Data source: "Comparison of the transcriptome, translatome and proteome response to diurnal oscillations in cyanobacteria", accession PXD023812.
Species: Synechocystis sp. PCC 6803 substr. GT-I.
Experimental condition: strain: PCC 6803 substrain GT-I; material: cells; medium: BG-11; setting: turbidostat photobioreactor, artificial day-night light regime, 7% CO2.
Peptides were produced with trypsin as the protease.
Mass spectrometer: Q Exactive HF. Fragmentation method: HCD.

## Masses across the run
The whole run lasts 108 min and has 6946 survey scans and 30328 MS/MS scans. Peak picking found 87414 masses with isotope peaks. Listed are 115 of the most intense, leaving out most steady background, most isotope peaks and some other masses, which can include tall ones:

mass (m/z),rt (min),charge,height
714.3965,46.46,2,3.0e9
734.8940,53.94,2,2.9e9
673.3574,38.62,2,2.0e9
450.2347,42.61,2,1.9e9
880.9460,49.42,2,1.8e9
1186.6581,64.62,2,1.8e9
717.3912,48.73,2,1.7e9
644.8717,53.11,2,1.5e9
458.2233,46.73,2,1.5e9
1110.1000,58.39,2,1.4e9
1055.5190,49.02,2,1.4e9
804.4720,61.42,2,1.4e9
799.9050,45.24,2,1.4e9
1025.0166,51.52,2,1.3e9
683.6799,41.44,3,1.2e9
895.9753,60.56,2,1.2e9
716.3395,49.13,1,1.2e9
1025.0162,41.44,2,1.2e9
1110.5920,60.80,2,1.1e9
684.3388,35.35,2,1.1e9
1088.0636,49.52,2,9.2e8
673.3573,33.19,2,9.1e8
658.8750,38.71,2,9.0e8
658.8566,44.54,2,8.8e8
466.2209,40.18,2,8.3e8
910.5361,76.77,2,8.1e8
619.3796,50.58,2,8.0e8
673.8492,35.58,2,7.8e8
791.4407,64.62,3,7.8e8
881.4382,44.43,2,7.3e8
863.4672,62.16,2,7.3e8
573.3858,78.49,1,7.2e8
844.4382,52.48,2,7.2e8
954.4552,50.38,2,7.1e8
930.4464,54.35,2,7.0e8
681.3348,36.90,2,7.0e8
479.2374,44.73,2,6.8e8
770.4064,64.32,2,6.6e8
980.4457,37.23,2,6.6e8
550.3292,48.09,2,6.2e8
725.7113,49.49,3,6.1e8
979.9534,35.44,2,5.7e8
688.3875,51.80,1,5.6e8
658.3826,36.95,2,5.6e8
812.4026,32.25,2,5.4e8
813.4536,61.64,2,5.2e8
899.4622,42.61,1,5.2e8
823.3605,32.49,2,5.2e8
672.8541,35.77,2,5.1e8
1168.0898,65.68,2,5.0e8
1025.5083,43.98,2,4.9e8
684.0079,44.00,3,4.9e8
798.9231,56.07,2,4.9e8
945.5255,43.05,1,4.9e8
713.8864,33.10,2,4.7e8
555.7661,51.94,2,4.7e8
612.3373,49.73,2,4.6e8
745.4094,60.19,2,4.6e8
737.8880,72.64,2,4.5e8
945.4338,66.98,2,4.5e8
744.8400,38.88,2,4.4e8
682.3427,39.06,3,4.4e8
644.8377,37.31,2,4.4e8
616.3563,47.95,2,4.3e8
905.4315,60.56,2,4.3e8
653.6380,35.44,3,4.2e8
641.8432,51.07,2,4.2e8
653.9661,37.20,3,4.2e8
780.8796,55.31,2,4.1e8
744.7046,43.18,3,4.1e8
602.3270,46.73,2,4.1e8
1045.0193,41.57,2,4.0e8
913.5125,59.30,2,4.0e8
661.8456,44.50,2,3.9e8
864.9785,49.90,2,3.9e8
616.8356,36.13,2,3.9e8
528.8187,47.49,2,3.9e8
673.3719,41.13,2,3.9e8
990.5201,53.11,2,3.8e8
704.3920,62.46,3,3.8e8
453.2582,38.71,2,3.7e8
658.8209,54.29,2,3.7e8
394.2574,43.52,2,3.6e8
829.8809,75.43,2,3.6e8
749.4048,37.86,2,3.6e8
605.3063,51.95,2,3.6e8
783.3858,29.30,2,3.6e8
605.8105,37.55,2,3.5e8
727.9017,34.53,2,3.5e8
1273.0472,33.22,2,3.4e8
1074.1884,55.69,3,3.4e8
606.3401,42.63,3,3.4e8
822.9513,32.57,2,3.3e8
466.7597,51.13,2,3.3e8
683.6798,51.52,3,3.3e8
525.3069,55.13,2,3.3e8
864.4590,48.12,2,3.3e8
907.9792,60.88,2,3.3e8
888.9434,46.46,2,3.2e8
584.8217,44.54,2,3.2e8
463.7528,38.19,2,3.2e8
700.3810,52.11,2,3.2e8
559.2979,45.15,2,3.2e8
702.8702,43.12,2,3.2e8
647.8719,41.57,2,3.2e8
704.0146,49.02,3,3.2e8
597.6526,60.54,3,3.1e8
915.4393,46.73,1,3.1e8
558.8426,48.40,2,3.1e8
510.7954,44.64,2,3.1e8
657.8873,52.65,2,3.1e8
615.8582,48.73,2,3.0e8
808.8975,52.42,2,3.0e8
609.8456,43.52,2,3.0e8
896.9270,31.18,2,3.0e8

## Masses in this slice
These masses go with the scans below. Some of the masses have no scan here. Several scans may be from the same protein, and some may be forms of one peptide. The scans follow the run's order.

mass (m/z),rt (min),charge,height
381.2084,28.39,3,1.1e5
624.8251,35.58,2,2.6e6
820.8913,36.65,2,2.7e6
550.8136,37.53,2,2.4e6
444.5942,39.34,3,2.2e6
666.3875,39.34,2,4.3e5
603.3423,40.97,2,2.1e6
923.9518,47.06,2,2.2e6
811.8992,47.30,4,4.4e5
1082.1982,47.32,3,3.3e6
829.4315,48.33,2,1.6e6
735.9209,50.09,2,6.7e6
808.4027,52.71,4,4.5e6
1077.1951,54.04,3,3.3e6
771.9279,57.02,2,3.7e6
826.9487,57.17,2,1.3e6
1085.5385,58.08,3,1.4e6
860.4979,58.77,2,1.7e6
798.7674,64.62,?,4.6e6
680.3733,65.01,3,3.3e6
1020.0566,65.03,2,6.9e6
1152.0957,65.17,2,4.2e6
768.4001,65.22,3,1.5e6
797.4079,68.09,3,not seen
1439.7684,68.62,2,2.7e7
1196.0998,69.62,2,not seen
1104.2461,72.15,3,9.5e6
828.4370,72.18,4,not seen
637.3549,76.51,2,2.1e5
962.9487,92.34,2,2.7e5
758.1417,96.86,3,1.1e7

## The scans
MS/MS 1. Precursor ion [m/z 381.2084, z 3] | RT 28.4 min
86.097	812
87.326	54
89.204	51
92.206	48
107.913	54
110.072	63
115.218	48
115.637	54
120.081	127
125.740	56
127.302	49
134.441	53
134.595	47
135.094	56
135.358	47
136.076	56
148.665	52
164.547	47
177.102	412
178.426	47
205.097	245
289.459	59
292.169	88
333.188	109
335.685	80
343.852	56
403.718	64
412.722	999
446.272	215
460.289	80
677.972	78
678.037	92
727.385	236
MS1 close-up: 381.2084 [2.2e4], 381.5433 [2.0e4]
Candidate peptides:
  GFIPGSHISAR [99%]
Source protein: Small ribosomal subunit protein bS1A (rps1A, P73530)
Marked peaks:
- y3, 333.19
- y4, 446.27
- y5++, 292.17
- y6++, 335.69
- y7, 727.39
- y8++, 412.72
- b2, 205.10
- y8-H2O++, 403.72
- a2, 177.10
- Imm-L/I, 86.10
- Imm-H, 110.07
- Imm-F, 120.08

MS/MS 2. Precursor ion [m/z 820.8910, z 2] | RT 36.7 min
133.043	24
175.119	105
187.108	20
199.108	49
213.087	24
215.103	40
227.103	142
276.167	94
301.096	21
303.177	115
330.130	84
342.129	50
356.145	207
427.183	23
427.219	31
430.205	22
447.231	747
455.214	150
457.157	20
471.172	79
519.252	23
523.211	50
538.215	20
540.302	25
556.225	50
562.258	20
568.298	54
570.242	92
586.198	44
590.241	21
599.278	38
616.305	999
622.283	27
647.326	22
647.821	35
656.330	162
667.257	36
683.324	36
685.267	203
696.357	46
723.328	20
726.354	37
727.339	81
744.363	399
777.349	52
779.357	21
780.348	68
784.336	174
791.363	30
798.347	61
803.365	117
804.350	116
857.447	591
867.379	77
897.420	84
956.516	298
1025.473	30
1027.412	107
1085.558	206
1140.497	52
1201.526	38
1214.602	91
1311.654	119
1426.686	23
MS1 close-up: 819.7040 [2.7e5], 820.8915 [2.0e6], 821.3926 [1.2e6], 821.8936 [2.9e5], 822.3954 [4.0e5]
Candidate peptides:
  VDDPEEVLQPNETR [99%]
Source protein: Small ribosomal subunit protein bS1A (rps1A, P73530)
Marked peaks:
- y1, 175.12
- y2, 276.17
- y4, 519.25
- y5, 616.31
- y6, 744.36
- y7, 857.45
- y8, 956.52
- y9, 1085.56
- y10, 1214.60
- y11, 1311.65
- y11++, 656.33
- y12, 1426.69
- b2, 215.10
- b3, 330.13
- b4, 427.18
- b5, 556.23
- b6, 685.27
- b7, 784.34
- b8, 897.42
- b9, 1025.47
- y5-NH3, 599.28
- y6-H2O, 726.35
- y6-NH3, 727.34
- y11-H2O++, 647.33
- y11-NH3++, 647.82
- b5-H2O, 538.22
- b6-H2O, 667.26
- a2, 187.11
- internal PE-CO, 199.11
- internal DP, 213.09
- internal PE, 227.10
- internal DPE, 342.13
- internal PEE, 356.15
- internal PEEV, 455.21
- internal DDPE, 457.16
- internal DPEE, 471.17
- internal PEEVL, 568.30
- internal PEEVLQ, 696.36
Probably mixed in: LGSTNTQAQC[Carbamidomethyl]GTVLC[Carbamidomethyl]SGTVGC[Carbamidomethyl]MR [z=3] - y4 523.21, y5 622.28, y6 723.33, y7 780.35, y8 867.38, y9 1027.41, y10 1140.50

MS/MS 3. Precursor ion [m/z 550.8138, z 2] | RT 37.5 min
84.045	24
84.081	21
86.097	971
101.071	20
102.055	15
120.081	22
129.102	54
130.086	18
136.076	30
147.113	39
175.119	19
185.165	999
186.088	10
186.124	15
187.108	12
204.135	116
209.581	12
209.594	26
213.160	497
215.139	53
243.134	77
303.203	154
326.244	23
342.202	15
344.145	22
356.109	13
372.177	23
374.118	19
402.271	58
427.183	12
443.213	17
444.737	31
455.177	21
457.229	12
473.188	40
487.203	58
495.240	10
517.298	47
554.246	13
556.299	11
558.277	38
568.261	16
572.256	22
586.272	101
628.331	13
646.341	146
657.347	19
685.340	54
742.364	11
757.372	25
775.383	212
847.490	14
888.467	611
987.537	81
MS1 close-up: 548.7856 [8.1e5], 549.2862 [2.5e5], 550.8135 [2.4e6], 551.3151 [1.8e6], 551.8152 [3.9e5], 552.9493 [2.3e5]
Candidate peptides:
  IVLEEDVVGK [99%]
Source protein: Isopentenyl-diphosphate delta-isomerase (fni, P74287)
Marked peaks:
- y1, 147.11
- y2, 204.14
- y3, 303.20
- y4, 402.27
- y5, 517.30
- y6, 646.34
- y7, 775.38
- y8, 888.47
- y8++, 444.74
- y9, 987.54
- b2, 213.16
- b3, 326.24
- y1-H2O, 129.10
- y1-NH3, 130.09
- y2-H2O, 186.12
- y2-NH3, 187.11
- y6-H2O, 628.33
- y7-H2O, 757.37
- a2, 185.17
- internal LE-CO, 215.14
- internal LE, 243.13
- internal VLE, 342.20
- internal EDV, 344.15
- internal EED-H2O, 356.11
- internal LEE, 372.18
- internal EED, 374.12
- internal EDVV, 443.21
- internal EEDV, 473.19
- internal LEED, 487.20
- Imm-E-H2O, 84.05
- Imm-K-NH3, 84.08
- Imm-L/I, 86.10
- Imm-E, 102.06

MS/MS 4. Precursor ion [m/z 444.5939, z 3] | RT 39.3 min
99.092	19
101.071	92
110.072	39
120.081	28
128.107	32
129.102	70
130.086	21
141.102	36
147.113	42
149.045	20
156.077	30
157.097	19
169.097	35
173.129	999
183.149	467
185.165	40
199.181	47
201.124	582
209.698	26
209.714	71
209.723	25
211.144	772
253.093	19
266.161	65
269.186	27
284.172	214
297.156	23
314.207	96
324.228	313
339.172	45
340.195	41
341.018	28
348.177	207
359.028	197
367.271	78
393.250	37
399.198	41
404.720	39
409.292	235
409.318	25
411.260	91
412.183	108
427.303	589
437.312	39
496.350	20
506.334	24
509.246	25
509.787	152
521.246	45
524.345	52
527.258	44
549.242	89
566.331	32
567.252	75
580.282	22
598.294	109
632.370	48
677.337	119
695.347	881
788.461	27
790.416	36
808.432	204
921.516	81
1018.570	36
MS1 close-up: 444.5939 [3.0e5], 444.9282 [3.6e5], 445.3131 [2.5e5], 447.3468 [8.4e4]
Candidate peptides:
  TVIPLLPAQDHK [99%]
Source protein: Phosphoribosylamine--glycine ligase (purD, P74232)
Marked peaks:
- y1, 147.11
- y2, 284.17
- y3, 399.20
- y4, 527.26
- y5, 598.29
- y6, 695.35
- y6++, 348.18
- y7, 808.43
- y7++, 404.72
- y8, 921.52
- y9, 1018.57
- y9++, 509.79
- y9+++, 340.20
- y10++, 566.33
- b2, 201.12
- b3, 314.21
- b4, 411.26
- b5, 524.35
- y1-H2O, 129.10
- y1-NH3, 130.09
- y2-H2O, 266.16
- y4-H2O, 509.25
- y5-H2O, 580.28
- y6-H2O, 677.34
- y6-H2O++, 339.17
- y7-H2O, 790.42
- b4-H2O, 393.25
- b5-H2O, 506.33
- a2, 173.13
- a5, 496.35
- internal PA-CO, 141.10
- internal PA, 169.10
- internal IP-CO, 183.15
- internal IP, 211.14
- internal DH, 253.09
- internal PAQ, 297.16
- internal IPL, 324.23
- internal PAQD, 412.18
- internal IPLL, 437.31
- internal PAQDH, 549.24
- Imm-Q, 101.07
- Imm-H, 110.07

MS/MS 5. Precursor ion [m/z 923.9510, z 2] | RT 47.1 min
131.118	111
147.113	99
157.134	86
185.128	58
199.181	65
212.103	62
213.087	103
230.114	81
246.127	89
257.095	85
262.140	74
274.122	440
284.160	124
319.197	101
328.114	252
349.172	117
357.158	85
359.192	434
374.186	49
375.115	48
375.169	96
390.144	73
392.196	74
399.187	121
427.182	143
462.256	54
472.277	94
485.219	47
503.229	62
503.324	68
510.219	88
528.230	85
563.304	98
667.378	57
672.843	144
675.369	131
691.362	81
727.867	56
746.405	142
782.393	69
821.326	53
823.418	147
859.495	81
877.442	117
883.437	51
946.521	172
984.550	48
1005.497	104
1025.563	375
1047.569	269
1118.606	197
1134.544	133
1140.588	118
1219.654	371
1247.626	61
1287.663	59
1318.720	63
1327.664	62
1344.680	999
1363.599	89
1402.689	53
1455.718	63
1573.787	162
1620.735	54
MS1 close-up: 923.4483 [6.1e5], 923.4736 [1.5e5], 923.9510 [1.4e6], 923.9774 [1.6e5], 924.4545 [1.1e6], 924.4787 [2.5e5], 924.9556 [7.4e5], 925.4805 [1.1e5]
Candidate peptides:
  IC[Carbamidomethyl]TQPLEQWQTLSDK [99%]
Source protein: Sll5048 protein (sll5048, Q6ZET2)
Marked peaks:
- y1, 147.11
- y2, 262.14
- y3, 349.17
- y4, 462.26
- y5, 563.30
- y6, 691.36
- y7, 877.44
- y8, 1005.50
- y9, 1134.54
- y10, 1247.63
- y11, 1344.68
- y11++, 672.84
- y13, 1573.79
- b2, 274.12
- b3, 375.17
- b4, 503.23
- y11-NH3, 1327.66
- y12-NH3, 1455.72
- y12-H2O++, 727.87
- b3-H2O, 357.16
- b4-H2O, 485.22
- a2, 246.13
- internal C[Carbamidomethyl]TQ, 390.14
Probably mixed in: LSPDDVTATSLAGDAITAK [z=2] - y3 319.20, b5 528.23, y7 675.37, y8 746.41, y9 859.50, y10 946.52, y11 1047.57, y12 1118.61, y13 1219.65, y14 1318.72

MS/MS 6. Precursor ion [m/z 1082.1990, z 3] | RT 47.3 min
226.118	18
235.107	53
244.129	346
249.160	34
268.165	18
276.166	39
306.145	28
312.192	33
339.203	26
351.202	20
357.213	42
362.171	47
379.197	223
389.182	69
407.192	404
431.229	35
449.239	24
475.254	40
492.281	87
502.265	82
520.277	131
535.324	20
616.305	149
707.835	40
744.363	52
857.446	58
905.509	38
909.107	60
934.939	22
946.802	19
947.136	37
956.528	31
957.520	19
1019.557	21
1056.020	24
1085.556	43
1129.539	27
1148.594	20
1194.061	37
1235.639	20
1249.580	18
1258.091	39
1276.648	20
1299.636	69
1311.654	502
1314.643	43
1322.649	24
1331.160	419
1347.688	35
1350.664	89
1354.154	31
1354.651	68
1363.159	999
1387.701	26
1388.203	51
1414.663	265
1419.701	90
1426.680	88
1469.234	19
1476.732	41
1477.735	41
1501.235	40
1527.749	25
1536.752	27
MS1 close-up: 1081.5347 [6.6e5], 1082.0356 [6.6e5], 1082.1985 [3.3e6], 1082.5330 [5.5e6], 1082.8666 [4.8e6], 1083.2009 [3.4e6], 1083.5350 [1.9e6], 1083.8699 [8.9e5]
Compared with scan 2, this peptide measures about 1603.81 Da heavier. Shared peaks include scan 2's y2, y5, y6, y7, y9, y11 and y12.
Candidate peptides:
  TAAYIPIQEM[Oxidation]SINRVDDPEEVLQPNETR [99%]
Source protein: Small ribosomal subunit protein bS1A (rps1A, P73530)
Marked peaks:
- y2, 276.17
- y5, 616.31
- y6, 744.36
- y7, 857.45
- y9, 1085.56
- y11, 1311.65
- y12, 1426.68
- y18++, 1056.02
- y19++, 1129.54
- y20++, 1194.06
- y21++, 1258.09
- y22++, 1314.64
- y23++, 1363.16
- y24++, 1419.70
- y25++, 1501.24
- y26++, 1536.75
- b3, 244.13
- b4, 407.19
- b5, 520.28
- y21-NH3++, 1249.58
- y23-CH4SO++, 1331.16
- y23-H2O++, 1354.15
- y24-CH4SO++, 1387.70
- y25-CH4SO++, 1469.23
- y26-H2O++, 1527.75
- b3-H2O, 226.12
- b4-H2O, 389.18
- b5-H2O, 502.27
- a4, 379.20
- a5, 492.28
- internal AY, 235.11
- internal AAY, 306.15
- internal PIQ, 339.20
- y23-H2O++ M+1, 1354.65
- y24-CH4SO++ M+1, 1388.20

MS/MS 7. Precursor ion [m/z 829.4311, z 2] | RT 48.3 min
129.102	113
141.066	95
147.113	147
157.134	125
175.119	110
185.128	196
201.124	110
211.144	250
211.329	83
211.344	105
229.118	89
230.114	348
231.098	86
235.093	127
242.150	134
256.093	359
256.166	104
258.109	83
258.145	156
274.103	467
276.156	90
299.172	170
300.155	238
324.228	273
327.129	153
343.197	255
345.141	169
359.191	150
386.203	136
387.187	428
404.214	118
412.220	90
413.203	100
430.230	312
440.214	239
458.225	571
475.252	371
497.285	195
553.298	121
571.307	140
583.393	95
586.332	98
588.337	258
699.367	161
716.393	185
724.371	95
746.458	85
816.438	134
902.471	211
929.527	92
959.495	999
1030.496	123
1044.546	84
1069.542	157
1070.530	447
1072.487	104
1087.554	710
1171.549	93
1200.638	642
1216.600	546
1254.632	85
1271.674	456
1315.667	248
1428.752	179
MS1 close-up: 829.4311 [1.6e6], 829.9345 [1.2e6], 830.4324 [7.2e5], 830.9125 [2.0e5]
Candidate peptides:
  GTDLAIQGWQLAQEK [99%]
Source protein: Sll5048 protein (sll5048, Q6ZET2)
Marked peaks:
- y1, 147.11
- y2, 276.16
- y3, 404.21
- y4, 475.25
- y5, 588.34
- y6, 716.39
- y7, 902.47
- y8, 959.50
- y9, 1087.55
- y10, 1200.64
- y11, 1271.67
- b3, 274.10
- b4, 387.19
- b5, 458.23
- b6, 571.31
- b7, 699.37
- b10, 1070.53
- y1-H2O, 129.10
- y2-H2O, 258.15
- y3-H2O, 386.20
- y9-H2O, 1069.54
- b2-H2O, 141.07
- b3-H2O, 256.09
- b5-H2O, 440.21
- b6-H2O, 553.30
- a4, 359.19
- a5, 430.23
- internal LA-CO, 157.13
- internal LA, 185.13
- internal DL-CO, 201.12
- internal DL, 229.12
- internal QE-CO, 230.11
- internal IQ, 242.15
- internal QE, 258.11
- internal IQG, 299.17
- internal DLA, 300.16

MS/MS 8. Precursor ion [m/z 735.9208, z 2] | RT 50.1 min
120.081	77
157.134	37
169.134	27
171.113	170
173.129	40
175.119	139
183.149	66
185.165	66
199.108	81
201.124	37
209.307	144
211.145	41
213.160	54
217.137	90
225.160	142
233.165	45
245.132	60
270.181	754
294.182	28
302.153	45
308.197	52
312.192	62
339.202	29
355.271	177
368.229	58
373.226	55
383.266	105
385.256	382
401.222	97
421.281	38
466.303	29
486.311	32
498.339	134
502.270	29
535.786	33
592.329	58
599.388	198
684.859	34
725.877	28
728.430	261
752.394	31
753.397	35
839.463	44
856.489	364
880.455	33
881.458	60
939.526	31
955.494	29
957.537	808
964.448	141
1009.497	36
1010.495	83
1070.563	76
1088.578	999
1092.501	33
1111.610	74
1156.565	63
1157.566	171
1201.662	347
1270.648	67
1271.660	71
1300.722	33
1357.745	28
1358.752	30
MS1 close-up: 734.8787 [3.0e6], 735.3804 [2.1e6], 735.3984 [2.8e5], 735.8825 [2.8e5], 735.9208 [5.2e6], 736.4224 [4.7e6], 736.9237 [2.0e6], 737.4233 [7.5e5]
Candidate peptides:
  LGVIMTQETLPIR [99%]
Source protein: Acetazolamide conferring resistance protein zam (zam, Q46363)
Marked peaks:
- y1, 175.12
- y3, 385.26
- y4, 498.34
- y5, 599.39
- y6, 728.43
- y7, 856.49
- y8, 957.54
- y9, 1088.58
- y10, 1201.66
- y11, 1300.72
- y12, 1357.75
- b2, 171.11
- b3, 270.18
- b4, 383.27
- y3-NH3, 368.23
- y7-NH3, 839.46
- y8-H2O, 939.53
- y9-H2O, 1070.56
- y9-H2O++, 535.79
- y10-H2O++, 592.33
- b9-H2O, 955.49
- a4, 355.27
- internal LP-CO, 183.15
- internal VI-CO, 185.17
- internal LP, 211.15
- internal VI, 213.16
- internal IM-CO, 217.14
- internal IM, 245.13
- internal TLP-H2O, 294.18
- internal TLP, 312.19
- internal GVIM, 401.22
- y12 M+1, 1358.75

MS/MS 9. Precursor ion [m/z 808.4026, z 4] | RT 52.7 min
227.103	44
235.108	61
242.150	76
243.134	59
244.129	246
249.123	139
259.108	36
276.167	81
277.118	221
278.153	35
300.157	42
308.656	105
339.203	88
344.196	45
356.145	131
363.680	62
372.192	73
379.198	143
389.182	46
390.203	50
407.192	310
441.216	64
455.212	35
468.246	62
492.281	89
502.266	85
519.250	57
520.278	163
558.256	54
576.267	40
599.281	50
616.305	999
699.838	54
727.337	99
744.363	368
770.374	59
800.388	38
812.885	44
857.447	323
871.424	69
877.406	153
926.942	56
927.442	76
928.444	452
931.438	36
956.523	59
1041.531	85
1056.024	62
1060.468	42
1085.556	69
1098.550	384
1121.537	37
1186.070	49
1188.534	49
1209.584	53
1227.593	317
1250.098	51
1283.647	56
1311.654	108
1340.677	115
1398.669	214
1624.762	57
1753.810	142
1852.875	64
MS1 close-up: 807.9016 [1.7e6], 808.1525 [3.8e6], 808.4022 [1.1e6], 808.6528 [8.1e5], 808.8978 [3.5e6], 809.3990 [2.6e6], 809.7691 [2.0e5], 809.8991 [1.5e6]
Candidate peptides:
  TAAYIPIQEMSINRVDDPEEVLQPNETR picked at isotope +2 [99%]
Source protein: Small ribosomal subunit protein bS1A (rps1A, P73530)
Marked peaks:
- y2, 276.17
- y4, 519.25
- y5, 616.31
- y5++, 308.66
- y6, 744.36
- y7, 857.45
- y8, 956.52
- y9, 1085.56
- y11, 1311.65
- y18++, 1056.02
- y19++, 1121.54
- y20++, 1186.07
- y21++, 1250.10
- y22+++, 871.42
- b3, 244.13
- b4, 407.19
- b5, 520.28
- y5-NH3, 599.28
- y6-NH3, 727.34
- y6-H2O++, 363.68
- b4-H2O, 389.18
- b5-H2O, 502.27
- a4, 379.20
- a5, 492.28
- internal PE, 227.10
- internal AY, 235.11
- internal IQ, 242.15
- internal PIQ, 339.20
- internal PEE, 356.15
- internal PEEV, 455.21
- internal PIQE, 468.25

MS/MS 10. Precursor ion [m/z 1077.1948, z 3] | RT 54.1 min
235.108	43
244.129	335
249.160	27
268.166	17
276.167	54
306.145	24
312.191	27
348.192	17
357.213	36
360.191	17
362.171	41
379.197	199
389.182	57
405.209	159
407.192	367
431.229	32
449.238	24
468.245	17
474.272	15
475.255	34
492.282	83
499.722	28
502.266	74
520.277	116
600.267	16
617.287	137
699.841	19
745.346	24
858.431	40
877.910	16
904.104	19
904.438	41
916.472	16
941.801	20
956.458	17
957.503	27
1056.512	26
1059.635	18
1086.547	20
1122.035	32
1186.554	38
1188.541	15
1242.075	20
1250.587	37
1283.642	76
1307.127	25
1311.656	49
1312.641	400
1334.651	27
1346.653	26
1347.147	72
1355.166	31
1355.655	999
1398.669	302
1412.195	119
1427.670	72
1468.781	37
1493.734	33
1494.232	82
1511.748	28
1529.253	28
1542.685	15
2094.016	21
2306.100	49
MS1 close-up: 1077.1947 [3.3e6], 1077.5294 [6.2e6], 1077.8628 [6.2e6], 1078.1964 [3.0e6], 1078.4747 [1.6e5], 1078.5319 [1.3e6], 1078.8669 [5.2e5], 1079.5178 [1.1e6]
Relative to scan 6, this peptide measures about 15.01 Da lighter. Recurring here: that scan's b3, b4, b5 and y2. Shifted by that mass, divided by the ion's charge: scan 6's y19++ to 1122.04, y21++ to 1250.59, y24++ to 1412.20, y25++ to 1493.73, y26++ to 1529.25.
Candidate peptides:
  TAAYIPIQEMSINRVDDPEEVLQPN[Deamidated]ETR [98%]
Source protein: Small ribosomal subunit protein bS1A (rps1A, P73530)
Marked peaks:
- y2, 276.17
- y3, 405.21
- y5, 617.29
- y6, 745.35
- y7, 858.43
- y8, 957.50
- y9, 1086.55
- y11, 1312.64
- y12, 1427.67
- y13, 1542.69
- y16++, 956.46
- y18++, 1056.51
- y19++, 1122.04
- y21++, 1250.59
- y24++, 1412.20
- y25++, 1493.73
- y26++, 1529.25
- b3, 244.13
- b4, 407.19
- b5, 520.28
- b24++, 1355.66
- y5-NH3, 600.27
- y18-H2O, 2094.02
- y21-NH3++, 1242.08
- b4-H2O, 389.18
- b5-H2O, 502.27
- b24-H2O++, 1346.65
- b24-NH3++, 1347.15
- a4, 379.20
- a5, 492.28
- internal AY, 235.11
- internal AAY, 306.15
- internal AYI, 348.19
- internal PIQE, 468.25
- y25++ M+1, 1494.23

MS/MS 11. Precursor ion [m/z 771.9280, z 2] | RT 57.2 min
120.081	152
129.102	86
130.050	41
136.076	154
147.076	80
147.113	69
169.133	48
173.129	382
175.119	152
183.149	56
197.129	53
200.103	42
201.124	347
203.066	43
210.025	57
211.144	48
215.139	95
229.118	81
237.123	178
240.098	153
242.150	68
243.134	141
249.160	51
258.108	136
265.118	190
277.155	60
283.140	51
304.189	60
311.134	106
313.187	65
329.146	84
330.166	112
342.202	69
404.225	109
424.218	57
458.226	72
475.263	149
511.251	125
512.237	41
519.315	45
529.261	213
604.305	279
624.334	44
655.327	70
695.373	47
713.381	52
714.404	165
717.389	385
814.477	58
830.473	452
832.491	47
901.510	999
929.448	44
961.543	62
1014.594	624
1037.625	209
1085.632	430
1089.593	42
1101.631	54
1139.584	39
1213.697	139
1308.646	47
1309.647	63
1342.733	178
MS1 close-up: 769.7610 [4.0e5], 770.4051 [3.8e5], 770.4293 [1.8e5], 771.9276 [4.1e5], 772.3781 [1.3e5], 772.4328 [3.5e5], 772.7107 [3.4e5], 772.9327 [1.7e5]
Candidate peptides:
  TVEQAIALIEAGATR [99%]
Source protein: Deoxyribose-phosphate aldolase (deoC, P73618)
Marked peaks:
- y1, 175.12
- y4, 404.23
- y5, 475.26
- y6, 604.31
- y7, 717.39
- y8, 830.47
- y9, 901.51
- y10, 1014.59
- y11, 1085.63
- y12, 1213.70
- y13, 1342.73
- b2, 201.12
- b3, 330.17
- b4, 458.23
- b5, 529.26
- b7, 713.38
- b5-H2O, 511.25
- b5-NH3, 512.24
- b6-H2O, 624.33
- b7-H2O, 695.37
- a2, 173.13
- internal QA, 200.10
- internal IE-CO, 215.14
- internal VE, 229.12
- internal EQ-H2O, 240.10
- internal IE, 243.13
- internal EQ, 258.11
- internal EQA-H2O, 311.13
- internal QAI, 313.19
- internal EQA, 329.15

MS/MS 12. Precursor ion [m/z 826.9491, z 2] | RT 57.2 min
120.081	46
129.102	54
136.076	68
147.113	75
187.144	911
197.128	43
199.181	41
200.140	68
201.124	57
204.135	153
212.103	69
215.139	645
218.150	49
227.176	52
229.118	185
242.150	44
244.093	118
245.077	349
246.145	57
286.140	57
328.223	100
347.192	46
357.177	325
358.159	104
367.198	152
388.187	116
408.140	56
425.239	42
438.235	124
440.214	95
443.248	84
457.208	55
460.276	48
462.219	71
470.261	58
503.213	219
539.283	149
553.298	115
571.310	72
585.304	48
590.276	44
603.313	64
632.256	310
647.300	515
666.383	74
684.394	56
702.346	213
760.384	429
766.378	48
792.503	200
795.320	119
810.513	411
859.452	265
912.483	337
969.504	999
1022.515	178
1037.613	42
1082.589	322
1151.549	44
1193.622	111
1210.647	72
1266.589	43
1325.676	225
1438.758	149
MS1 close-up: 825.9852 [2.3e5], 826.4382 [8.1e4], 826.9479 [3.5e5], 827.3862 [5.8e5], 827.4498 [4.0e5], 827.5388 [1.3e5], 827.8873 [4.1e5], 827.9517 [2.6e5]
Candidate peptides:
  TILDQLGPIYTAYGK [99%]
Source protein: Slr0377 protein (slr0377, Q55591)
Marked peaks:
- y1, 147.11
- y2, 204.14
- y3, 367.20
- y4, 438.24
- y5, 539.28
- y6, 702.35
- y8, 912.48
- y9, 969.50
- y10, 1082.59
- y11, 1210.65
- y12, 1325.68
- y13, 1438.76
- b2, 215.14
- b3, 328.22
- b4, 443.25
- b5, 571.31
- b6, 684.39
- y1-H2O, 129.10
- y11-NH3, 1193.62
- b2-H2O, 197.13
- b4-H2O, 425.24
- b5-H2O, 553.30
- b6-H2O, 666.38
- a2, 187.14
- internal IL-CO, 199.18
- internal LD-CO, 201.12
- internal IL, 227.18
- internal LD, 229.12
- internal QL, 242.15
- internal DQ, 244.09
- internal LDQ, 357.18
- internal ILDQ, 470.26
- Imm-Y, 136.08

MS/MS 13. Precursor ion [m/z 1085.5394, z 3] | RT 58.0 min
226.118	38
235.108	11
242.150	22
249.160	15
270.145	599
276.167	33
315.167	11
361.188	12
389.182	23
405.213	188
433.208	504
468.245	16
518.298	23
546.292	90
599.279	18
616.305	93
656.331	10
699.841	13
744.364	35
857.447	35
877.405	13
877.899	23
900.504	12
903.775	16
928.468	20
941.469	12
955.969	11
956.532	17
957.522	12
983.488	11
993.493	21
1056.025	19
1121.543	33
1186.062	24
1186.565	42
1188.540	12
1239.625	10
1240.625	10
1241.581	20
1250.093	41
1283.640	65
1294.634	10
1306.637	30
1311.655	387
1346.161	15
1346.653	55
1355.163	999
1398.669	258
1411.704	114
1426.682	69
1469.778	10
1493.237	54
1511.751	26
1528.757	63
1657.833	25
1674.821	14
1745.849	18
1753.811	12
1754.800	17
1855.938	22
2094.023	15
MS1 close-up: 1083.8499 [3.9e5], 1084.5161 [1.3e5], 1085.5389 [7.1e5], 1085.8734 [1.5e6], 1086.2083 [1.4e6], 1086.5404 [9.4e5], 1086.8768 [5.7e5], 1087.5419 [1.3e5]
Relative to scan 6, the neutral mass is about 10.02 Da heavier. Shared peaks include scan 6's y2, y5, y6, y7, y11, y12 and y18++.
Candidate peptides:
  [Delta:H(2)C(2)]-TAAYIPIQEMSINRVDDPEEVLQPNETR [90%]
Source protein: Small ribosomal subunit protein bS1A (rps1A, P73530)
Marked peaks:
- y2, 276.17
- y3, 405.21
- y5, 616.31
- y6, 744.36
- y7, 857.45
- y11, 1311.66
- y11++, 656.33
- y12, 1426.68
- y16++, 955.97
- y18++, 1056.03
- y19++, 1121.54
- y20++, 1186.06
- y21++, 1250.09
- y22++, 1306.64
- y23++, 1355.16
- y24++, 1411.70
- y25++, 1493.24
- y26++, 1528.76
- b3, 270.15
- b4, 433.21
- b5, 546.29
- y5-NH3, 599.28
- y11-NH3, 1294.63
- y18-NH3, 2094.02
- y21-NH3++, 1241.58
- y23-H2O++, 1346.16
- y23-NH3++, 1346.65
- a3, 242.15
- a5, 518.30
- internal QP, 226.12
- internal AY, 235.11
- internal SIN, 315.17
- internal PIQE, 468.25
- y20++ M+1, 1186.57

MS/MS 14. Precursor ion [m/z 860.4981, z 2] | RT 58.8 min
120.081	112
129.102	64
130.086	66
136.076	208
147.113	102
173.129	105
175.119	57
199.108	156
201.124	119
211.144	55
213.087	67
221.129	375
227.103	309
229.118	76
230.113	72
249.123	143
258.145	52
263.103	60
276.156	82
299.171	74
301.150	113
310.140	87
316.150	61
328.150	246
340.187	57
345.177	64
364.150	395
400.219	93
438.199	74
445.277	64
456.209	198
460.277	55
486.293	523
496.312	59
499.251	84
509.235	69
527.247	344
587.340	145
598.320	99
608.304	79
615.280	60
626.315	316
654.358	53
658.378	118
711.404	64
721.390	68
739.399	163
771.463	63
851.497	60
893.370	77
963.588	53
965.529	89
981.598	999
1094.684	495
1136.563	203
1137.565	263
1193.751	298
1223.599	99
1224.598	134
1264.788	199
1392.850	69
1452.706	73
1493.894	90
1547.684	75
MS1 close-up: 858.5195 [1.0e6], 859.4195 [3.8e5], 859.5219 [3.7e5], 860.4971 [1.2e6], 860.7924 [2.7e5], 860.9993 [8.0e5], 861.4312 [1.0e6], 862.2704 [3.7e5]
Candidate peptides:
  PETQAVLPLLATPLEK [99%]
Source protein: Phosphoribosylamine--glycine ligase (purD, P74232)
Marked peaks:
- y1, 147.11
- y2, 276.16
- y4, 486.29
- y5, 587.34
- y6, 658.38
- y7, 771.46
- y9, 981.60
- y10, 1094.68
- y11, 1193.75
- y12, 1264.79
- y13, 1392.85
- y14, 1493.89
- b2, 227.10
- b3, 328.15
- b4, 456.21
- b5, 527.25
- b6, 626.32
- b7, 739.40
- y1-H2O, 129.10
- y1-NH3, 130.09
- y2-H2O, 258.15
- y9-H2O, 963.59
- b3-H2O, 310.14
- b4-H2O, 438.20
- b5-H2O, 509.24
- b6-H2O, 608.30
- b7-H2O, 721.39
- a2, 199.11
- a5, 499.25
- a6, 598.32
- a7, 711.40
- p-H2O++, 851.50
- internal LP, 211.14
- internal TQ, 230.11
- internal QAV, 299.17
- internal TQA, 301.15
- internal PLE, 340.19
- internal TQAV, 400.22
- internal PLLAT, 496.31

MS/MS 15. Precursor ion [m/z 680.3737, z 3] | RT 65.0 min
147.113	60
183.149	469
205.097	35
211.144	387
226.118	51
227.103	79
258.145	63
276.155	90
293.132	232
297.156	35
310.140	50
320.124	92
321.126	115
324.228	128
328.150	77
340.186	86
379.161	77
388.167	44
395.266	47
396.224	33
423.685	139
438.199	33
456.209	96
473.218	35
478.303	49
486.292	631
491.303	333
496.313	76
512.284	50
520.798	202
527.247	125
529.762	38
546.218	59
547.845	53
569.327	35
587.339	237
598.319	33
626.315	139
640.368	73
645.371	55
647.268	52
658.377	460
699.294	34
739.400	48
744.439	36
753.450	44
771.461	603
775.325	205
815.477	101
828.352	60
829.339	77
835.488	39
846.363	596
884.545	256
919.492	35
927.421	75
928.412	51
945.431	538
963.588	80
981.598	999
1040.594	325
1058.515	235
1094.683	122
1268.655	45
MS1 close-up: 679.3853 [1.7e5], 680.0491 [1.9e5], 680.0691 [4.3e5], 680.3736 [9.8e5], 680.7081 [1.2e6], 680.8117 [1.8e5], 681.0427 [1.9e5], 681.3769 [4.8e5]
Compared with scan 14, the neutral mass is about 319.12 Da heavier. Recurring here: that scan's y1, y2, y4, y5, y6, y7, y9 and y10. Shifted by that mass: scan 14's b2 to 546.22 (b5 here), b3 to 647.27 (b6 here), b4 to 775.33 (b7 here), b5 to 846.36 (b8 here), b6 to 945.43 (b9 here).
Candidate peptides:
  FGDPETQAVLPLLATPLEK [99%]
Source protein: Phosphoribosylamine--glycine ligase (purD, P74232)
Marked peaks:
- y1, 147.11
- y2, 276.16
- y4, 486.29
- y5, 587.34
- y6, 658.38
- y7, 771.46
- y8, 884.55
- y9, 981.60
- y9++, 491.30
- y10, 1094.68
- y10++, 547.85
- b2, 205.10
- b3, 320.12
- b5, 546.22
- b6, 647.27
- b7, 775.33
- b8, 846.36
- b9, 945.43
- b10, 1058.52
- b12, 1268.66
- y2-H2O, 258.15
- y5-H2O, 569.33
- y6-H2O, 640.37
- y7-H2O, 753.45
- y9-H2O, 963.59
- b8-H2O, 828.35
- b8-NH3, 829.34
- b9-H2O, 927.42
- b9-NH3, 928.41
- internal LP-CO, 183.15
- internal LP, 211.14
- internal PE, 227.10
- internal PET-H2O, 310.14
- internal LPL, 324.23
- internal PET, 328.15
- internal PLE, 340.19
- internal PLLA, 395.27
- internal PETQ, 456.21
- internal PLLAT, 496.31
- internal PETQA, 527.25
- internal PETQAV, 626.32

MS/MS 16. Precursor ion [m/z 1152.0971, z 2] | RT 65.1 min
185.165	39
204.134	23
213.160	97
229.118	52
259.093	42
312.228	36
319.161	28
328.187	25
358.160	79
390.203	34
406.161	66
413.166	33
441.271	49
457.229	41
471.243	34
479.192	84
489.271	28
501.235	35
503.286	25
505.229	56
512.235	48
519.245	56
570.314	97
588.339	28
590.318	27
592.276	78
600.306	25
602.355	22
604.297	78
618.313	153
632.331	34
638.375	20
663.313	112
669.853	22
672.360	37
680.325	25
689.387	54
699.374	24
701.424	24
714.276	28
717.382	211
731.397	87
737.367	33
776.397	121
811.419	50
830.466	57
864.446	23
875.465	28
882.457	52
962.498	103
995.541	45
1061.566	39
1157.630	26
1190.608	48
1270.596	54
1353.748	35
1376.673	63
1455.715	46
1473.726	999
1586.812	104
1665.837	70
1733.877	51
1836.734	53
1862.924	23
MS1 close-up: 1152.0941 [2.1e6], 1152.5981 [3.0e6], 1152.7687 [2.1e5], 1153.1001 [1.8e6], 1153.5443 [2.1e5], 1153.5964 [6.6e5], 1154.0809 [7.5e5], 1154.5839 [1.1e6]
Candidate peptides:
  IVVEEFLPGEEVSVLALC[Carbamidomethyl]DGK [99%]
Source protein: Phosphoribosylamine--glycine ligase (purD, P74232)
Marked peaks:
- y2, 204.13
- y3, 319.16
- y4, 479.19
- y5, 592.28
- y6, 663.31
- y7, 776.40
- y8, 875.47
- y9, 962.50
- y10, 1061.57
- y11, 1190.61
- y13, 1376.67
- y14, 1473.73
- y14++, 737.37
- y15, 1586.81
- y16, 1733.88
- y17, 1862.92
- b2, 213.16
- b3, 312.23
- b4, 441.27
- b5, 570.31
- b6, 717.38
- b7, 830.47
- y13-NH3++, 680.33
- y14-H2O, 1455.72
- b6-H2O, 699.37
- a2, 185.17
- a6, 689.39
- internal VE, 229.12
- internal EE, 259.09
- internal VVE, 328.19
- internal VEE, 358.16
- internal EFL, 390.20
- internal EEF, 406.16
- internal PGEE, 413.17
- internal VVEE, 457.23
- internal VEEF, 505.23
- internal PGEEV, 512.24
- internal EEFL, 519.25

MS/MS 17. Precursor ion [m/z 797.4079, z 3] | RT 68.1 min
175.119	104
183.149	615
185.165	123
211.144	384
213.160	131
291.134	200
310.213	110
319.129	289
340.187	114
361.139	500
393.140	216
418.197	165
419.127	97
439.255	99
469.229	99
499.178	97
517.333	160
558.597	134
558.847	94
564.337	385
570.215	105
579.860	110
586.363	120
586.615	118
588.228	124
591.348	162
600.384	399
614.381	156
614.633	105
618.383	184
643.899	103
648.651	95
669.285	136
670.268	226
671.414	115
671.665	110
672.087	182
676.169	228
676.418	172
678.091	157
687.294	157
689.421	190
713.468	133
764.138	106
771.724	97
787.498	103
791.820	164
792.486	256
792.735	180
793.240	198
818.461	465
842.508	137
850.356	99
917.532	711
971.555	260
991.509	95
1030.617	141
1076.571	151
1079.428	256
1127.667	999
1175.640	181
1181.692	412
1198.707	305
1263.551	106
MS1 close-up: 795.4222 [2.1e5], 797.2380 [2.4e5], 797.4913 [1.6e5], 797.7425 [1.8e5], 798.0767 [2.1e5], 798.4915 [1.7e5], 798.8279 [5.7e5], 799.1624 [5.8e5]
Candidate peptides:
  DGNTEAVYNDIAPIVEATGLTVK [99%]
Source protein: Deoxyribose-phosphate aldolase (deoC, P73618)
Marked peaks:
- y5, 517.33
- y6, 618.38
- y7, 689.42
- y8, 818.46
- y9, 917.53
- y10, 1030.62
- y11, 1127.67
- y11++, 564.34
- y12, 1198.71
- b6, 588.23
- b7, 687.29
- b8, 850.36
- b10, 1079.43
- b12, 1263.55
- y7-H2O, 671.41
- y12-NH3++, 591.35
- b5-H2O, 499.18
- b6-H2O, 570.22
- b7-H2O, 669.29
- b7-NH3, 670.27
- internal PI-CO, 183.15
- internal IV-CO, 185.17
- internal PI, 211.14
- internal IV, 213.16
- internal PIV, 310.21
- internal YND, 393.14
- internal PIVE, 439.26

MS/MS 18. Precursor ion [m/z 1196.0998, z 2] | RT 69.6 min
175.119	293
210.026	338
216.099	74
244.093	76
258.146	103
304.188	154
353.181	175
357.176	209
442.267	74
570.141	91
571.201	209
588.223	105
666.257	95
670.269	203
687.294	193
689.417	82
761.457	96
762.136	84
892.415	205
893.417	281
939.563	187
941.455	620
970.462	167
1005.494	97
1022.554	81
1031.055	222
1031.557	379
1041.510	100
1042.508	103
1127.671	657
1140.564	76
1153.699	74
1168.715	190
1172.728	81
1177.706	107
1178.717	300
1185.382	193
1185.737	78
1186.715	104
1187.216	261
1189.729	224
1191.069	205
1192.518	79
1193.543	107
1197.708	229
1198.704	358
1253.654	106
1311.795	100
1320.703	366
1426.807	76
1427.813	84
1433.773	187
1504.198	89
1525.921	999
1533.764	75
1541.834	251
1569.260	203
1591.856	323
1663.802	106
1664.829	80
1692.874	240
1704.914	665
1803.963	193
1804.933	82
Relative to scan 17, the neutral mass is about 0.98 Da heavier. Recurring here: scan 17's b6, b7, y7, y11 and y12.
Candidate peptides:
  DGNTEAVYN[Deamidated]DIAPIVEATGLTVK [90%]
Source protein: Deoxyribose-phosphate aldolase (deoC, P73618)
Marked peaks:
- y7, 689.42
- y11, 1127.67
- y12, 1198.70
- y13, 1311.80
- y14, 1426.81
- y15, 1541.83
- y16, 1704.91
- y17, 1803.96
- b6, 588.22
- b7, 687.29
- b6-NH3, 571.20
- b7-NH3, 670.27
- y14 M+1, 1427.81

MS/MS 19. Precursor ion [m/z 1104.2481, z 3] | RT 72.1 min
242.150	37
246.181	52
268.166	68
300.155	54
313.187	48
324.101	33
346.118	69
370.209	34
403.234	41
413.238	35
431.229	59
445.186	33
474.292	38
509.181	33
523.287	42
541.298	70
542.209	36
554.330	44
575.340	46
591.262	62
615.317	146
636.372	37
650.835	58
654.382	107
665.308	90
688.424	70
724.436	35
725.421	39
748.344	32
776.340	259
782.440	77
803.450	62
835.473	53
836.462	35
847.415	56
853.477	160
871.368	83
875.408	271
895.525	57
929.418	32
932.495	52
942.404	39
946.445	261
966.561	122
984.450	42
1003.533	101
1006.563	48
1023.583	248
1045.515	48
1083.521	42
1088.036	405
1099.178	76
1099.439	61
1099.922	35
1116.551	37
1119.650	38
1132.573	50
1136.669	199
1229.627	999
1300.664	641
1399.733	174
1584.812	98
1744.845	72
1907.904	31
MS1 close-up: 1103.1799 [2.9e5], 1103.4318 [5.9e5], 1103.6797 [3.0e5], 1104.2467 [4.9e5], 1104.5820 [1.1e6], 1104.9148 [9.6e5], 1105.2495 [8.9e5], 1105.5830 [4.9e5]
Candidate peptides:
  EVALQLQALGIPGLYC[Carbamidomethyl]GQVAPEGE[Methyl]DLTDIVK [45%]
  EVALQLQALGIPGLYC[Carbamidomethyl]GQVAPE[Methyl]GEDLTDIVK [20%]
  something else [35%]
These differ only in where the modification sits.
Source protein: Acetazolamide conferring resistance protein zam (zam, Q46363), if the peptide is right
Marked peaks for the first candidate:
- y2, 246.18
- y4, 474.29
- y5, 575.34
- y6, 688.42
- y7, 803.45
- y9, 1003.53
- y10, 1132.57
- y11, 1229.63
- y11++, 615.32
- y12, 1300.66
- y12++, 650.84
- y13, 1399.73
- y15, 1584.81
- y16, 1744.85
- y17, 1907.90
- y20++, 1088.04
- b3, 300.16
- b4, 413.24
- b5, 541.30
- b6, 654.38
- b7, 782.44
- b8, 853.48
- b9, 966.56
- b10, 1023.58
- b11, 1136.67
- b5-H2O, 523.29
- b6-H2O, 636.37
- b8-H2O, 835.47
- b10-NH3, 1006.56
- b11-NH3, 1119.65
- internal LQ, 242.15
- internal GIP, 268.17
- internal ALQ, 313.19
- internal YC[Carbamidomethyl], 324.10
- internal C[Carbamidomethyl]GQ, 346.12
- internal QLQ, 370.21
- internal PGLY, 431.23
- internal C[Carbamidomethyl]GQV, 445.19
- internal YC[Carbamidomethyl]GQ, 509.18
- internal PEGE[Methyl]D, 542.21
- internal PGLYC[Carbamidomethyl], 591.26

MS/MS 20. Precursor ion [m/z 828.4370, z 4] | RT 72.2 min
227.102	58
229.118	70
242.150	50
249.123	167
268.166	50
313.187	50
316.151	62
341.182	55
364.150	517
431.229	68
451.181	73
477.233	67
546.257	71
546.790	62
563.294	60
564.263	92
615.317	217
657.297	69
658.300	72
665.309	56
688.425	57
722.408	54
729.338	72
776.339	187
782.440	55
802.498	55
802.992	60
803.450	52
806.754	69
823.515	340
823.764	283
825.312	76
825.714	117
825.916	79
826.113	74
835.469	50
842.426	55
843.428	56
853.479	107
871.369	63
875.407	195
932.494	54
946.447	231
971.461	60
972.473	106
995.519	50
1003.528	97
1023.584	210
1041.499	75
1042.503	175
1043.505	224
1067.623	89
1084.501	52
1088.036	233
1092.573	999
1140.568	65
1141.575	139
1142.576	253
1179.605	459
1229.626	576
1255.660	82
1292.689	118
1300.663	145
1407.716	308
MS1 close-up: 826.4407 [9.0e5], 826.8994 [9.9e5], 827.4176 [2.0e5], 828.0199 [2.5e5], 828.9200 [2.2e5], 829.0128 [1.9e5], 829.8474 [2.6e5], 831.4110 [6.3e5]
Candidate peptides:
  EVALQLQALGIPGLYC[Carbamidomethyl]GQVAPE[Methyl]GEDLTDIVK [20%]
  EVALQLQALGIPGLYC[Carbamidomethyl]GQVAPEGE[Methyl]DLTDIVK [15%]
  something else [65%]
These differ only in where the modification sits.
Source protein: Acetazolamide conferring resistance protein zam (zam, Q46363), if the peptide is right
Marked peaks for the first candidate:
- y6, 688.43
- y7, 803.45
- y8, 932.49
- y11, 1229.63
- y11++, 615.32
- y12, 1300.66
- y20++, 1088.04
- b2, 229.12
- b7, 782.44
- b8, 853.48
- b10, 1023.58
- b8-H2O, 835.47
- internal ALG, 242.15
- internal GIP, 268.17
- internal ALQ, 313.19
- internal PGLY, 431.23

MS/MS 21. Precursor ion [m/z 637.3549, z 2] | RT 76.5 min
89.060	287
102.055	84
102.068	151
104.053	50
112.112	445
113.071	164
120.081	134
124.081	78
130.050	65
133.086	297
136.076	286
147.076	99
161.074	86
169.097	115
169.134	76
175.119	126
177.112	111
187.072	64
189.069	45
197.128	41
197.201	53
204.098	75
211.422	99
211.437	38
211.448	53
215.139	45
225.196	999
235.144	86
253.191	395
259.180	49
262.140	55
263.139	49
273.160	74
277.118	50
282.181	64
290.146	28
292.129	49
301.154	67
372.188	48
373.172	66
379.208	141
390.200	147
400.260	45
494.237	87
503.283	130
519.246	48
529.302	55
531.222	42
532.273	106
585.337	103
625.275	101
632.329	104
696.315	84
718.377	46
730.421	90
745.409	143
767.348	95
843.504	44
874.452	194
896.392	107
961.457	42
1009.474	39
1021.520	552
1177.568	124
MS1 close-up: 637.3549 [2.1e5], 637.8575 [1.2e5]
Candidate peptides:
  [Delta:H(2)C(2)]-LLFELELQDK [80%]
  something else [20%]
Source protein: Acetazolamide conferring resistance protein zam (zam, Q46363), if the peptide is right
Marked peaks:
- y2, 262.14
- y3, 390.20
- y4, 503.28
- y5, 632.33
- y6, 745.41
- y7, 874.45
- y8, 1021.52
- b2, 253.19
- b3, 400.26
- b4, 529.30
- y3-H2O, 372.19
- y3-NH3, 373.17
- a1, 112.11
- a2, 225.20
- internal FE, 277.12
- internal FELE, 519.25
- Imm-E, 102.06
- Imm-F, 120.08

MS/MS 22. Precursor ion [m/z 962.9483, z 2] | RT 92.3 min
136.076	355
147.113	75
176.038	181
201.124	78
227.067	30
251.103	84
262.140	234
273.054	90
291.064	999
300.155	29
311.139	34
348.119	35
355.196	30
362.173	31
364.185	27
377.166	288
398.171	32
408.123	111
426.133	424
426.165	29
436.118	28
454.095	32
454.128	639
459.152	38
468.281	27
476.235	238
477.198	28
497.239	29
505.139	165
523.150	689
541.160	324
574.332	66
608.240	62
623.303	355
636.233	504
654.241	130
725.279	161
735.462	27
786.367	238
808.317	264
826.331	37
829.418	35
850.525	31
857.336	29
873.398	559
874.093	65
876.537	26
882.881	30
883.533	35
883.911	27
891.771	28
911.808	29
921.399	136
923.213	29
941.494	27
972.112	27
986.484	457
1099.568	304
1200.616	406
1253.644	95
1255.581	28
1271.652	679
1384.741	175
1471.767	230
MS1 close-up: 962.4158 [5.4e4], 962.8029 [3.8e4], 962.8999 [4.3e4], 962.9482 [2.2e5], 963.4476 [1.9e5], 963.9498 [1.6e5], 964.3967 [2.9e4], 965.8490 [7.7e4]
Candidate peptides:
  [Formyl]-M[Oxidation]DYSIATLLSYFVDDK [90%]
Source protein: Acetazolamide conferring resistance protein zam (zam, Q46363)
Marked peaks:
- y1, 147.11
- y2, 262.14
- y3, 377.17
- y4, 476.24
- y5, 623.30
- y6, 786.37
- y7, 873.40
- y8, 986.48
- y9, 1099.57
- y10, 1200.62
- y11, 1271.65
- y12, 1384.74
- y13, 1471.77
- b1, 176.04
- b2, 291.06
- b3, 454.13
- b4, 541.16
- b5, 654.24
- b6, 725.28
- b7, 826.33
- y11-H2O, 1253.64
- b2-CH4SO, 227.07
- b2-H2O, 273.05
- b3-H2O, 436.12
- b4-H2O, 523.15
- b5-H2O, 636.23
- b7-H2O, 808.32
- b8-H2O, 921.40
- a3, 426.13
- internal SI, 201.12
- internal YS, 251.10
- internal YF, 311.14
- internal FVD, 362.17
- internal YSI, 364.19
- internal SYF, 398.17
- internal FVDD, 477.20
- internal SYFV, 497.24
- Imm-Y, 136.08

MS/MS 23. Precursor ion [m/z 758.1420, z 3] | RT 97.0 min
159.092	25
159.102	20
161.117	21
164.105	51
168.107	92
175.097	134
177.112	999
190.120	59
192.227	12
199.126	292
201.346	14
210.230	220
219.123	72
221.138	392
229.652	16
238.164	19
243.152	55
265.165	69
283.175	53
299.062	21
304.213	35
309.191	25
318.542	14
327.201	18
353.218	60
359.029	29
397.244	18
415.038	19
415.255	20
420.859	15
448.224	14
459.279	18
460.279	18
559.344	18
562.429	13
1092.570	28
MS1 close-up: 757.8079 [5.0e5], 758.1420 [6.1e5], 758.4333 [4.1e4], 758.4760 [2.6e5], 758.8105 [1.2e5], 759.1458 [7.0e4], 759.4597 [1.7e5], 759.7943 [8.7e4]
Candidate peptides: unassigned

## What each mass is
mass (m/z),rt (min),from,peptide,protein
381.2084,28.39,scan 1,GFIPGSHISAR,rps1A
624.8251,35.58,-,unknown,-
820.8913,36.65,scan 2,VDDPEEVLQPNETR,rps1A
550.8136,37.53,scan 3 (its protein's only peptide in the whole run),IVLEEDVVGK,fni (rests on one peptide)
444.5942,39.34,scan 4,TVIPLLPAQDHK,purD
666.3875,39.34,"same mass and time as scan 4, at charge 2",TVIPLLPAQDHK,purD
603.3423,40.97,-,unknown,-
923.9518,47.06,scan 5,IC[Carbamidomethyl]TQPLEQWQTLSDK,Sll5048 protein (Q6ZET2)
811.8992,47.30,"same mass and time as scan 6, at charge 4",TAAYIPIQEM[Oxidation]SINRVDDPEEVLQPNETR,rps1A
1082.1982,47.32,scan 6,TAAYIPIQEM[Oxidation]SINRVDDPEEVLQPNETR,rps1A
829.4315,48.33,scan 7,GTDLAIQGWQLAQEK,Sll5048 protein (Q6ZET2)
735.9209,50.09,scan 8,LGVIMTQETLPIR,zam
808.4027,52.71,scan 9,TAAYIPIQEMSINRVDDPEEVLQPNETR picked at isotope +2,rps1A
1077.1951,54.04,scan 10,TAAYIPIQEMSINRVDDPEEVLQPN[Deamidated]ETR,rps1A
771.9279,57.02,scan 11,TVEQAIALIEAGATR,deoC
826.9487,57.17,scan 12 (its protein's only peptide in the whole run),TILDQLGPIYTAYGK,Slr0377 protein (Q55591) (rests on one peptide)
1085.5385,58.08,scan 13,[Delta:H(2)C(2)]-TAAYIPIQEMSINRVDDPEEVLQPNETR,rps1A
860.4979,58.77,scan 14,PETQAVLPLLATPLEK,purD
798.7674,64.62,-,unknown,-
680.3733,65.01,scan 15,FGDPETQAVLPLLATPLEK,purD
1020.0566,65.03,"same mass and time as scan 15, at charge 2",FGDPETQAVLPLLATPLEK,purD
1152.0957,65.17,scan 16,IVVEEFLPGEEVSVLALC[Carbamidomethyl]DGK,purD
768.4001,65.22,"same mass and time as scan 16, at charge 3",IVVEEFLPGEEVSVLALC[Carbamidomethyl]DGK,purD
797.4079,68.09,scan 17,DGNTEAVYNDIAPIVEATGLTVK,deoC
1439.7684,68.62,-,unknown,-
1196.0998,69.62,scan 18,DGNTEAVYN[Deamidated]DIAPIVEATGLTVK,deoC
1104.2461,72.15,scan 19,EVALQLQALGIPGLYC[Carbamidomethyl]GQVAPEGE[Methyl]DLTDIVK (only a guess),"zam, if the peptide is right"
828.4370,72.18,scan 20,EVALQLQALGIPGLYC[Carbamidomethyl]GQVAPE[Methyl]GEDLTDIVK (only a guess),"zam, if the peptide is right"
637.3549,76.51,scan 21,[Delta:H(2)C(2)]-LLFELELQDK (uncertain),"zam, if the peptide is right"
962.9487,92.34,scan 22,[Formyl]-M[Oxidation]DYSIATLLSYFVDDK,zam
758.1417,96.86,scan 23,unknown,-

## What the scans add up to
- Scans 1, 2, 6, 9, 10 and 13: 3 peptides of Small ribosomal subunit protein bS1A (rps1A, P73530). These scans cover residues 54-81 and 142-152 of its 328 residues.
- Scans 4, 14, 15 and 16: 4 peptides of Phosphoribosylamine--glycine ligase (purD, P74232). These scans cover residues 179-211 and 286-304 of its 419 residues.
- Scans 5 and 7: 2 peptides of Sll5048 protein (sll5048, Q6ZET2). These scans cover residues 199-213 and 316-330 of its 362 residues.
- Scans 8 and 22: 2 peptides of Acetazolamide conferring resistance protein zam (zam, Q46363). These scans cover residues 1-16 and 432-444 of its 782 residues. Scans 19, 20 and 21 may belong here too.
- Scans 11, 17 and 18: 2 peptides of Deoxyribose-phosphate aldolase (deoC, P73618). These scans cover residues 105-127 and 191-205 of its 225 residues.